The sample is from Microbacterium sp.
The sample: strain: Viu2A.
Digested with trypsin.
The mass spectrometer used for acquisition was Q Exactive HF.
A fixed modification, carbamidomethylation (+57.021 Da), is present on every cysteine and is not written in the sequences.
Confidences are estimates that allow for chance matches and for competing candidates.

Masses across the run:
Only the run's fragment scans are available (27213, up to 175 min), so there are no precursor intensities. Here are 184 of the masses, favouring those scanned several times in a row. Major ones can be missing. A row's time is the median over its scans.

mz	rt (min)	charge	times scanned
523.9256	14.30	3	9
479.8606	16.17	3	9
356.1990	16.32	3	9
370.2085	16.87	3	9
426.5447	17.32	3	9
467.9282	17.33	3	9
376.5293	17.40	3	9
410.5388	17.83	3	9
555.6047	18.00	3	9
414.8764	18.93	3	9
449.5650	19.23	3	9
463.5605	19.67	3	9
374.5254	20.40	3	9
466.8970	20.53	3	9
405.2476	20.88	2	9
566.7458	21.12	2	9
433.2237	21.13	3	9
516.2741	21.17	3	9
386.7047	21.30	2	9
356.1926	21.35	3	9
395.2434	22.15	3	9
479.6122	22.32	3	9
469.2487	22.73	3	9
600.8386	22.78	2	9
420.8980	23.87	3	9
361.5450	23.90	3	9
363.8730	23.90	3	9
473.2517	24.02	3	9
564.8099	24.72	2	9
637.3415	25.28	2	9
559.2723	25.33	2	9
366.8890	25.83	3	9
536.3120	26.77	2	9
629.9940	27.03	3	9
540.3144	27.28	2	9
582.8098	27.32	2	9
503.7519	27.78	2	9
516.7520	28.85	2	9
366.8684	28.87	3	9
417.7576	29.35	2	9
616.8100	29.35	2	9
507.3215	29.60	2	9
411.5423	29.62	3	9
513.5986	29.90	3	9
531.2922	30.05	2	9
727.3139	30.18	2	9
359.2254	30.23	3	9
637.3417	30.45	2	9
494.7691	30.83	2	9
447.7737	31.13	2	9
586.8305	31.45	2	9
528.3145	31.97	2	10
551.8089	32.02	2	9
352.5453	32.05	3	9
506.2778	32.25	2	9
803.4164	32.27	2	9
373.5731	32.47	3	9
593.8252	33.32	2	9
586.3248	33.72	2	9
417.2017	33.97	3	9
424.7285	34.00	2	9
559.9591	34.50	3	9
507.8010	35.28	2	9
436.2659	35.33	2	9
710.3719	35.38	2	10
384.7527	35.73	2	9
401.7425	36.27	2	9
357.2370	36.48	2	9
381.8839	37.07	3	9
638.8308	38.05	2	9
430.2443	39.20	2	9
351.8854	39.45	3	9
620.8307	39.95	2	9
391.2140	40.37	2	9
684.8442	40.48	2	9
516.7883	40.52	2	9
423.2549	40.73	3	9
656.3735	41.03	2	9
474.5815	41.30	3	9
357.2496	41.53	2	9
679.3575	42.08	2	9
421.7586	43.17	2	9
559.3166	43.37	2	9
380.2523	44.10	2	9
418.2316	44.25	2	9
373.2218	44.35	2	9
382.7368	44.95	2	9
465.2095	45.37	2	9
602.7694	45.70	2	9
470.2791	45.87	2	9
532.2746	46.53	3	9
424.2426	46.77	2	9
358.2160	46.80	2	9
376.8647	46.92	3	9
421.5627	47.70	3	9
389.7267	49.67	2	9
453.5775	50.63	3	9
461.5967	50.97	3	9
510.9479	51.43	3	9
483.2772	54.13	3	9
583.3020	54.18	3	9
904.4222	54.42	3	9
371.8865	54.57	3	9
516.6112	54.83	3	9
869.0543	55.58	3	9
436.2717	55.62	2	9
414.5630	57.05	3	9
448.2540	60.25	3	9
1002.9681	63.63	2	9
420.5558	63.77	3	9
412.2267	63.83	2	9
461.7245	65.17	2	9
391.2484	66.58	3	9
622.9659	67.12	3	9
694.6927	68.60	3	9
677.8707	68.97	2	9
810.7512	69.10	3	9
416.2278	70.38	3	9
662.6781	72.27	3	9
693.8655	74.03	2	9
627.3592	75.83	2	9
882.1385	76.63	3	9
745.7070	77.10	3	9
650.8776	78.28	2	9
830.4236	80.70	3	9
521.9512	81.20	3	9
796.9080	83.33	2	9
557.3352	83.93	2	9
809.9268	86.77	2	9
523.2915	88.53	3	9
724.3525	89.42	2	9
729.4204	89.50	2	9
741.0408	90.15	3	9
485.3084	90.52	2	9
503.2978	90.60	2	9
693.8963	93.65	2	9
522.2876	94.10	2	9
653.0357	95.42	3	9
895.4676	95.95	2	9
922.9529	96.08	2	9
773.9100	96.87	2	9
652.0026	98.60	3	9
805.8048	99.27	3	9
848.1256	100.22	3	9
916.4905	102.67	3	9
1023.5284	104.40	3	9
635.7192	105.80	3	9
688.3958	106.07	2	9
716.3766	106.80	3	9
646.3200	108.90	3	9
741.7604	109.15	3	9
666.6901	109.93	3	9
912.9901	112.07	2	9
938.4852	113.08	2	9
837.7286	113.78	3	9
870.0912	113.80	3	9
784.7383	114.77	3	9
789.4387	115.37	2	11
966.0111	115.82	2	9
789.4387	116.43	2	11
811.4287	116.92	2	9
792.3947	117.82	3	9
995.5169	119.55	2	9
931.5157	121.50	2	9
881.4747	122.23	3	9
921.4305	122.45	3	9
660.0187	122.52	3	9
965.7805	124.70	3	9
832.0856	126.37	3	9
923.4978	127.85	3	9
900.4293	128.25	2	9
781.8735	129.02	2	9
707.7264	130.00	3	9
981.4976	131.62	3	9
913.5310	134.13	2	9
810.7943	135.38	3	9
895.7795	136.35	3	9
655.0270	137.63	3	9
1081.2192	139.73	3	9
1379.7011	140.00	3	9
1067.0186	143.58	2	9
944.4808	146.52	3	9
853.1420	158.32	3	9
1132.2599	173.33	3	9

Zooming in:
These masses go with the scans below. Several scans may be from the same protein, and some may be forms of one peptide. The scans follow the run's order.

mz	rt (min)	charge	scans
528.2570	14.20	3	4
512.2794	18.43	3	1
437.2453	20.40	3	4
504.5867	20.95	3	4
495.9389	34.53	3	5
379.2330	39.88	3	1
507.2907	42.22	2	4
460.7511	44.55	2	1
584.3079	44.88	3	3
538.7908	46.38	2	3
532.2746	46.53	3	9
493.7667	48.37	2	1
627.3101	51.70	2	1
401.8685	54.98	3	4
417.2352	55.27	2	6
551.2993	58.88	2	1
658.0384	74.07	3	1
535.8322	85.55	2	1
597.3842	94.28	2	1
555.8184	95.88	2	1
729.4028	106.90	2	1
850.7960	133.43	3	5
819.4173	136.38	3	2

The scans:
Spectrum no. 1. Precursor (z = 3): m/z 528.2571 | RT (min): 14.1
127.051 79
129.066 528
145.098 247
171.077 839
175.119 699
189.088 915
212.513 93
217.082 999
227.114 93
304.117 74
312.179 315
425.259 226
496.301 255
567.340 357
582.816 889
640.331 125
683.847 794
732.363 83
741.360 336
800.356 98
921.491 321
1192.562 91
Annotation:
mz,ion
129.07,internal AG
175.12,y1
189.09,a2
217.08,b2
304.12,b3
312.18,y2
425.26,y3
496.30,y4
567.34,y5
582.82,y11++
640.33,y12++
683.85,y13++
741.36,y14++
921.49,y9
Best candidate: TDSDSRPAGEAAIHR
Est. probability: 99%
Source protein: FHA domain-containing protein (NMQ05_07060, A0ACD4B9E2, Microbacterium maritypicum)

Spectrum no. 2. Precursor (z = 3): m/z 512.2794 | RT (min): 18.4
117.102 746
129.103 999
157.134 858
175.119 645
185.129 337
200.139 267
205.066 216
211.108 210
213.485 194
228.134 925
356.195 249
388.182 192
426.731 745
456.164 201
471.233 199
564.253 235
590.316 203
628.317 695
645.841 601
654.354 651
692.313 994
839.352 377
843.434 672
Annotation:
mz,ion
175.12,y1
200.14,a2
211.11,b2-NH3
228.13,b2
356.20,b3
426.73,y8++
590.32,y11++
645.84,y12-NH3++
654.35,y12++
Best candidate: VQQVIDAAHANGRR
Est. probability: 80%
Alternatives: VQQVLDAAHANGRR, probability 10%
Source protein: Ribonuclease J (rnj, A0A4Y4BDZ1, Microbacterium maritypicum)

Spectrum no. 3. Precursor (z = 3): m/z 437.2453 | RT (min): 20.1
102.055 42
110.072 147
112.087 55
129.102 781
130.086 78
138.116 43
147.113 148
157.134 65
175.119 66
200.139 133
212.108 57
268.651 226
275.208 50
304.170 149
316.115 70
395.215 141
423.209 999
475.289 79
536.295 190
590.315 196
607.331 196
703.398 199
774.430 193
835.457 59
Annotation:
mz,ion
102.06,immonium E
110.07,immonium H
112.09,immonium R-NH3
129.10,y1-H2O
130.09,y1-NH3
147.11,y1
200.14,internal AK
212.11,b3++
268.65,b4++
275.21,y2
304.17,b5++
316.12,internal DEA
395.22,a3
423.21,b3
475.29,y4
536.30,b4
590.32,y5
607.33,b5
703.40,y6
774.43,y7
Best candidate: REHLAIDEAKK
Est. probability: 99%
Source protein: 30S ribosomal protein S2 (rpsB, A0ACD4B1K3, Microbacterium maritypicum)

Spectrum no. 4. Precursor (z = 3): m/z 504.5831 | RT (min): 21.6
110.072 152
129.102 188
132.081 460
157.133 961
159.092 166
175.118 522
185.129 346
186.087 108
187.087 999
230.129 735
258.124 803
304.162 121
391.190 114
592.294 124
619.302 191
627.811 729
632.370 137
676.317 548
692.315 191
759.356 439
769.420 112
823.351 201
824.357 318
Annotation:
mz,ion
110.07,immonium H
159.09,immonium W
175.12,y1
186.09,internal AN
230.13,a2
258.12,b2
304.16,y2
391.19,y3
592.29,y10++
619.30,y11-NH3++
627.81,y11++
632.37,y5
769.42,y6
Best candidate: AWANENGHKLSER
Est. probability: 99%
Source protein: Lsr2 family protein (F6W70_04125, A0AAD3ZZ37, Microbacterium maritypicum)

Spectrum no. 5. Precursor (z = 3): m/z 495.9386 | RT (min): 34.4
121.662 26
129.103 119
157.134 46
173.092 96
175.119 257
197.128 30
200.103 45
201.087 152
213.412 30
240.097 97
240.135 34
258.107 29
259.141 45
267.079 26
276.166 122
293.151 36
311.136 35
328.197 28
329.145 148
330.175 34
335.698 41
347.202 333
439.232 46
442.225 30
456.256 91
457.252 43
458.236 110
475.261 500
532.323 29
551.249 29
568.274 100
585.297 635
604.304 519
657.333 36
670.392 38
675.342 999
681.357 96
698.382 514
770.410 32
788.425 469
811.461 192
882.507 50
Annotation:
mz,ion
173.09,internal AT
175.12,y1
200.10,internal QA
201.09,internal AE
240.10,internal QE-H2O
240.14,b2-NH3
258.11,internal QE
259.14,y2-NH3
276.17,y2
293.15,b5++
311.14,internal AQE-H2O
328.20,b3
329.15,internal AQE
330.18,y3-NH3
347.20,y3
439.23,b4-NH3
456.26,b4
457.25,y4-H2O
458.24,y4-NH3
475.26,y4
568.27,b5-NH3
585.30,b5
604.30,y5
657.33,y6-H2O
670.39,a6
675.34,y6
681.36,b6-NH3
698.38,b6
770.41,y7-H2O
788.43,y7
811.46,b7
882.51,b8
Best candidate: KQAQEILAEQATR
Est. probability: 99%
Source protein: 30S ribosomal protein S2 (rpsB, A0ACD4B1K3, Microbacterium maritypicum)

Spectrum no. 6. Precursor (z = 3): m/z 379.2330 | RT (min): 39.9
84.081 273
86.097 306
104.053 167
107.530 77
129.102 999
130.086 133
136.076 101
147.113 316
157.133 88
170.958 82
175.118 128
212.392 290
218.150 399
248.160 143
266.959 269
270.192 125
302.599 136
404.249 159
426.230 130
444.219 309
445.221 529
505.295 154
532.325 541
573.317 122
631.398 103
Annotation:
mz,ion
84.08,immonium K-NH3
86.10,immonium L/I
129.10,y1-H2O
130.09,y1-NH3
136.08,immonium Y
147.11,y1
218.15,y2
270.19,b2
404.25,y4
505.30,y5
532.33,b4
631.40,b5
Best candidate: LRVYVTSVAK
Est. probability: 99%
Source protein: Transcription termination/antitermination protein NusA (nusA, A0A4Y4B6R1, Microbacterium maritypicum)

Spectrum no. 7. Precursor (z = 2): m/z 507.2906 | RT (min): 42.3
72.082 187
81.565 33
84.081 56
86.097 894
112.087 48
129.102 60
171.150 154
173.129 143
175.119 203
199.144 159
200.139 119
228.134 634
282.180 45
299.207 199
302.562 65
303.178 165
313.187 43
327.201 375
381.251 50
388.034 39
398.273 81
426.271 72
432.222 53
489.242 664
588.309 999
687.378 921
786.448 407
Annotation:
mz,ion
72.08,immonium V
86.10,immonium L/I
112.09,immonium R-NH3
171.15,internal VV-CO
175.12,y1
199.14,internal VV
200.14,a3
228.13,b3
299.21,a4
303.18,y3
327.20,b4
426.27,b5
432.22,y4
489.24,y5
588.31,y6
687.38,y7
786.45,y8
Best candidate: GGIVVVGEGAR
Est. probability: 99%
Source protein: DUF4191 domain-containing protein (PWF71_07630, A0AAJ5VE38, Microbacterium maritypicum)

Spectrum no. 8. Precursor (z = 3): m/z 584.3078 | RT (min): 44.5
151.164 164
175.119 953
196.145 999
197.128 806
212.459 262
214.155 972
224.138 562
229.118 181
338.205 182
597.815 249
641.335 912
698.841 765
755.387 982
Annotation:
mz,ion
175.12,y1
214.16,a2
224.14,b2-H2O
229.12,internal LD
338.21,b3-NH3
597.82,y10++
641.34,y11++
698.84,y12++
755.39,y13++
Best candidate: QLLDSGVHFGHQTRR
Est. probability: 90%
Source protein: 30S ribosomal protein S2 (rpsB, A0ACD4B1K3, Microbacterium maritypicum)

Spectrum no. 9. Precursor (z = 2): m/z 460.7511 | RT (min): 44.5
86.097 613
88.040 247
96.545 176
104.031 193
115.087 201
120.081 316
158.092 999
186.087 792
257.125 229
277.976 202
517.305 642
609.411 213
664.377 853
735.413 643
Annotation:
mz,ion
86.10,immonium L/I
120.08,immonium F
158.09,a2
186.09,b2
257.13,b3
517.31,y5
664.38,y6
735.41,y7
Best candidate: NAAFAASLR
Est. probability: 90%
Source protein: Haloacid dehalogenase (MLI01_04830, A0A4Y4B1K2, Microbacterium maritypicum)

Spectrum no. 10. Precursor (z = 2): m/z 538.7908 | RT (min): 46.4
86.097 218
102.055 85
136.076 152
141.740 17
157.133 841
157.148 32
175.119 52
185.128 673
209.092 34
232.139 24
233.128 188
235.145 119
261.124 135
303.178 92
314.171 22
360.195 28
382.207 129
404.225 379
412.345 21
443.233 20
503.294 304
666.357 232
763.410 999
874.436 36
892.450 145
Annotation:
mz,ion
86.10,immonium L/I
102.06,immonium E
136.08,immonium Y
157.13,a2
175.12,y1
185.13,b2
232.14,y2
233.13,internal PY-CO
261.12,internal PY
303.18,y3
314.17,b3
382.21,y7++
404.23,y4
503.29,y5
666.36,y6
763.41,y7
874.44,y8-H2O
892.45,y8
Best candidate: ALEPYVTAGR
Est. probability: 99%
Source protein: Lsr2 family protein (F6W70_04125, A0AAD3ZZ37, Microbacterium maritypicum)

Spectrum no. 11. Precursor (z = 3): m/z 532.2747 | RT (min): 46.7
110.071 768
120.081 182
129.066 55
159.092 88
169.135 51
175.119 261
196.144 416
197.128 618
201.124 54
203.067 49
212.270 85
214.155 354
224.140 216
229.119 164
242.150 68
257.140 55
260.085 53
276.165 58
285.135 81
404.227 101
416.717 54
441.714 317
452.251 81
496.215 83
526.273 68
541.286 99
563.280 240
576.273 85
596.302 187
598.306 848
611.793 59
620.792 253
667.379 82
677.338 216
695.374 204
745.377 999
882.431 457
Against scan 8, this peptide measures about 156.10 Da lighter. Shared peaks include that scan's y1. Moved by the same mass, divided by the ion's charge: scan 8's y11++ to 563.28 (y10++ here), y12++ to 620.79 (y11++ here), y13++ to 677.34 (y12++ here).
Annotation:
mz,ion
110.07,immonium H
120.08,immonium F
175.12,y1
201.12,internal LD-CO
203.07,internal DS
214.16,a2
224.14,b2-H2O
229.12,internal LD
242.15,b2
257.14,internal HF-CO
276.17,y2
285.14,internal HF
404.23,y3
416.72,b8-H2O++
441.71,y7++
452.25,b4-H2O
526.27,prec-H2O+++
541.29,y4
563.28,y10++
596.30,b11++
598.31,y5
611.79,y11-H2O++
620.79,y11++
677.34,y12++
695.37,b7-H2O
745.38,y6
882.43,y7
Best candidate: QLLDSGVHFGHQTR
Est. probability: 99%
Source protein: 30S ribosomal protein S2 (rpsB, A0ACD4B1K3, Microbacterium maritypicum)

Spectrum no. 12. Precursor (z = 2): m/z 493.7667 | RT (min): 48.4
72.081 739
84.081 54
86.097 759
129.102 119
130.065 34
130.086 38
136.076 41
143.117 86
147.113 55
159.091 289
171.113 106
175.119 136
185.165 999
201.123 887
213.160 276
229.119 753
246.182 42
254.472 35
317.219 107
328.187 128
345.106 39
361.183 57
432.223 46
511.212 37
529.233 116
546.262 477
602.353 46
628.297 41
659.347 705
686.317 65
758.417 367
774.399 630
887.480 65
Annotation:
mz,ion
72.08,immonium V
86.10,immonium L/I
175.12,y1
185.17,internal LV-CO
201.12,a2
213.16,internal LV
229.12,b2
328.19,b3
361.18,y3
432.22,y4
529.23,y5-NH3
546.26,y5
659.35,y6
758.42,y7
Best candidate: DLVLNAGER
Est. probability: 99%
Source protein: Acetylornithine transaminase (F6W70_15670, A0AAD3X1Z7, Microbacterium maritypicum)

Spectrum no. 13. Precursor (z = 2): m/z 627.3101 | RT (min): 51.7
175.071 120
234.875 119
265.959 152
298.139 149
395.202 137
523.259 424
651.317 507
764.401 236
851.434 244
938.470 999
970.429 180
Annotation:
mz,ion
175.07,a2
298.14,b3-H2O
395.20,y3
523.26,y5
651.32,y6
764.40,y7
851.43,y8
938.47,y9
Best candidate: DSISSLQGAGYR
Est. probability: 99%
Source protein: thioredoxin-dependent peroxiredoxin (bcp, A0AAJ5SGC8, Microbacterium maritypicum)

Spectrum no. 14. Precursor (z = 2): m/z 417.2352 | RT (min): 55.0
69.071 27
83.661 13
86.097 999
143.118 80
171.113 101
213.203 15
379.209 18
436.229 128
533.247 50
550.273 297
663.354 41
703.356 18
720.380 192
Annotation:
mz,ion
86.10,immonium L/I
143.12,a2
171.11,b2
379.21,y3
436.23,y4
533.25,y5-NH3
550.27,y5
663.35,y6
703.36,y7-NH3
720.38,y7
Best candidate: IGINGFGR
Est. probability: 99%
Source protein: Type I glyceraldehyde-3-phosphate dehydrogenase (gap, A0ACD4B9X8, Microbacterium maritypicum)

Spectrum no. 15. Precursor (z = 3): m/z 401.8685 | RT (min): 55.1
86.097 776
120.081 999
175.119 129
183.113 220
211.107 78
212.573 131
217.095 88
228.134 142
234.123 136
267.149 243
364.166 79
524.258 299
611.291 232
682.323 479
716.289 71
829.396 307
Annotation:
mz,ion
86.10,immonium L/I
120.08,immonium F
175.12,y1
211.11,b2-NH3
228.13,b2
524.26,y4
611.29,y5
682.32,y6
829.40,y7
Best candidate: LNFFASPHDR
Est. probability: 99%
Source protein: FHA domain-containing protein (NMQ05_07060, A0ACD4B9E2, Microbacterium maritypicum)

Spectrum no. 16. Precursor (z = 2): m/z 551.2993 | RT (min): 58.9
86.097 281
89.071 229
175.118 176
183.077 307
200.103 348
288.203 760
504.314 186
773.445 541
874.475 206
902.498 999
Annotation:
mz,ion
86.10,immonium L/I
175.12,y1
183.08,b2-NH3
200.10,b2
288.20,y2
773.45,y7
902.50,y8
Best candidate: AQESGLIDLR
Est. probability: 90%
Source protein: tRNA (guanine-N(1)-)-methyltransferase (trmD, A0A4Y4B5X7, Microbacterium maritypicum)

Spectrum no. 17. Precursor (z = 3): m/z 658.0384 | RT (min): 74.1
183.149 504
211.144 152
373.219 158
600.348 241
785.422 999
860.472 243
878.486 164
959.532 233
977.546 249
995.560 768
Annotation:
mz,ion
183.15,internal PI-CO
211.14,internal PI
373.22,y3
600.35,y5
785.42,y7
860.47,b9-H2O
878.49,b9
959.53,b10-H2O
977.55,b10
995.56,y9
Best candidate: VAIAGHIDTVPINANLPTR
Est. probability: 90%
Source protein: Succinyl-diaminopimelate desuccinylase (dapE, A0AAJ5V8N6, Microbacterium maritypicum)

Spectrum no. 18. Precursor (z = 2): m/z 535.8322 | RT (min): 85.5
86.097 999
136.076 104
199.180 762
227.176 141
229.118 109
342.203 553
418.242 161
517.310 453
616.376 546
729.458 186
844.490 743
Annotation:
mz,ion
86.10,immonium L/I
199.18,a2
227.18,b2
229.12,internal LD
342.20,b3
418.24,y4
517.31,y5
616.38,y6
729.46,y7
844.49,y8
Best candidate: LLDIVVSVGR
Est. probability: 99%
Source protein: DNA ligase (ligA1, A0A4Y4B5C3, Microbacterium maritypicum)

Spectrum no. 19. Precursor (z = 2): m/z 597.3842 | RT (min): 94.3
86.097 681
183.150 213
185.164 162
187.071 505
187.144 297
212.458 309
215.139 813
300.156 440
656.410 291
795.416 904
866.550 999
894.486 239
Annotation:
mz,ion
86.10,immonium L/I
187.14,a2
215.14,b2
656.41,y6
866.55,y8
Best candidate: TLIPLTAPLVR
Est. probability: 90%
Source protein: Ribosomal RNA small subunit methyltransferase G (rsmG, A0AAD3ZXN4, Microbacterium maritypicum)

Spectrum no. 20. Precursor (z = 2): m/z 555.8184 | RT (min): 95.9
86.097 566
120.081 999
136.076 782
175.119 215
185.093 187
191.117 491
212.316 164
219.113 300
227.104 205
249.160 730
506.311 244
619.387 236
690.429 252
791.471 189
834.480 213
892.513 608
Annotation:
mz,ion
86.10,immonium L/I
120.08,immonium F
175.12,y1
191.12,a2
219.11,b2
506.31,y4
619.39,y5
690.43,y6
791.47,y7
892.51,y8
Best candidate: FATTALALFR
Est. probability: 99%
Source protein: SIS domain-containing protein (MLI01_00550, A0A4Y4B3V6, Microbacterium maritypicum)

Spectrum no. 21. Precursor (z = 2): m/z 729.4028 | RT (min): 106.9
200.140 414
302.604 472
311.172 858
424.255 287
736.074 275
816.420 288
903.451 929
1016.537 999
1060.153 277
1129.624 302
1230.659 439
Annotation:
mz,ion
200.14,a2
311.17,b3-H2O
424.26,b4-H2O
816.42,y7
903.45,y8
1016.54,y9
1129.62,y10
1230.66,y11
Best candidate: NLTIISDALDNIR
Est. probability: 90%
Source protein: DNA polymerase III subunit alpha (MLI01_10690, A0A4Y4B7F9, Microbacterium maritypicum)

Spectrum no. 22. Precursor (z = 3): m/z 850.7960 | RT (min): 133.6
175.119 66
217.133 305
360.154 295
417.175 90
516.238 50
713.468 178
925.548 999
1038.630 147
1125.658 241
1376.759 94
Annotation:
mz,ion
175.12,y1
360.15,internal PFD
417.18,internal GPFD
516.24,b5
713.47,y7
925.55,y9
1038.63,y10
1125.66,y11
1376.76,y13
Best candidate: VGPFDLEFVAVNHSIPDALAVAIR
Est. probability: 90%
Source protein: Ribonuclease J (rnj, A0A4Y4BDZ1, Microbacterium maritypicum)

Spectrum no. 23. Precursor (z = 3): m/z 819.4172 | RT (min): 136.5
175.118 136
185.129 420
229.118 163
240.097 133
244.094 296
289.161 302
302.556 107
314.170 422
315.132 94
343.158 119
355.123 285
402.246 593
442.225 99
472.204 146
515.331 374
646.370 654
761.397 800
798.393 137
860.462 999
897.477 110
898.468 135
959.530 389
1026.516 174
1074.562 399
Annotation:
mz,ion
175.12,y1
185.13,b2
229.12,internal EV
244.09,internal DQ
289.16,y2
314.17,b3
315.13,internal ADQ
402.25,y3
472.20,internal DQVE
515.33,y4
646.37,y5
761.40,y6
798.39,b8
860.46,y7
897.48,b9
959.53,y8
1026.52,b10
1074.56,y9
Best candidate: IAEVAADQVEVEQDVVDMIINR
Est. probability: 99%
Source protein: 2-methylcitrate dehydratase (F6W70_01630, A0AAD3X4U6, Microbacterium maritypicum)

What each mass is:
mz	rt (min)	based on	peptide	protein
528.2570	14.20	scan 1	TDSDSRPAGEAAIHR	FHA domain-containing protein (A0ACD4B9E2)
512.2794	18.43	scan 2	VQQVIDAAHANGRR (I or L uncertain)	rnj
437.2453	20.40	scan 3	REHLAIDEAKK	rpsB
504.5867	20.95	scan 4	AWANENGHKLSER	Lsr2 family protein (A0AAD3ZZ37)
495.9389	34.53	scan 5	KQAQEILAEQATR	rpsB
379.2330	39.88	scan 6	LRVYVTSVAK	nusA
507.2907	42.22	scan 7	GGIVVVGEGAR	DUF4191 domain-containing protein (A0AAJ5VE38)
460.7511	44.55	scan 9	NAAFAASLR	Haloacid dehalogenase (A0A4Y4B1K2)
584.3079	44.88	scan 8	QLLDSGVHFGHQTRR	rpsB
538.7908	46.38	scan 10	ALEPYVTAGR	Lsr2 family protein (A0AAD3ZZ37)
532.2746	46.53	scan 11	QLLDSGVHFGHQTR	rpsB
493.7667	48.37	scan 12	DLVLNAGER	Acetylornithine transaminase (A0AAD3X1Z7)
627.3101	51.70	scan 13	DSISSLQGAGYR	bcp
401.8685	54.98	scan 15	LNFFASPHDR	FHA domain-containing protein (A0ACD4B9E2)
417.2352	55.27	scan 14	IGINGFGR	gap
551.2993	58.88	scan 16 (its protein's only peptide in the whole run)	AQESGLIDLR	trmD (rests on one peptide)
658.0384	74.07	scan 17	VAIAGHIDTVPINANLPTR	dapE
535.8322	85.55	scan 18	LLDIVVSVGR	ligA1
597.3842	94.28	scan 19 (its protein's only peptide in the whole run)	TLIPLTAPLVR	rsmG (rests on one peptide)
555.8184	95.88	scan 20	FATTALALFR	SIS domain-containing protein (A0A4Y4B3V6)
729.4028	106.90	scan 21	NLTIISDALDNIR	DNA polymerase III subunit alpha (A0A4Y4B7F9)
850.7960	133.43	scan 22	VGPFDLEFVAVNHSIPDALAVAIR	rnj
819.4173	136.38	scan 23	IAEVAADQVEVEQDVVDMIINR	2-methylcitrate dehydratase (A0AAD3X4U6)

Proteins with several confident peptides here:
- Scans 1 and 15: 2 peptides of FHA domain-containing protein (NMQ05_07060, A0ACD4B9E2, Microbacterium maritypicum). These scans cover residues 2-16 and 147-156 of its 161 residues.
- Scans 2 and 22: 2 peptides of Ribonuclease J (rnj, A0A4Y4BDZ1, Microbacterium maritypicum). These scans cover residues 136-159 and 245-258 of its 558 residues.
- Scans 3, 5, 8 and 11: 4 peptides of 30S ribosomal protein S2 (rpsB, A0ACD4B1K3, Microbacterium maritypicum). These scans cover residues 8-22, 74-86 and 169-179 of its 316 residues.
- Scans 4 and 10: 2 peptides of Lsr2 family protein (F6W70_04125, A0AAD3ZZ37, Microbacterium maritypicum). These scans cover residues 50-59 and 87-99 of its 114 residues.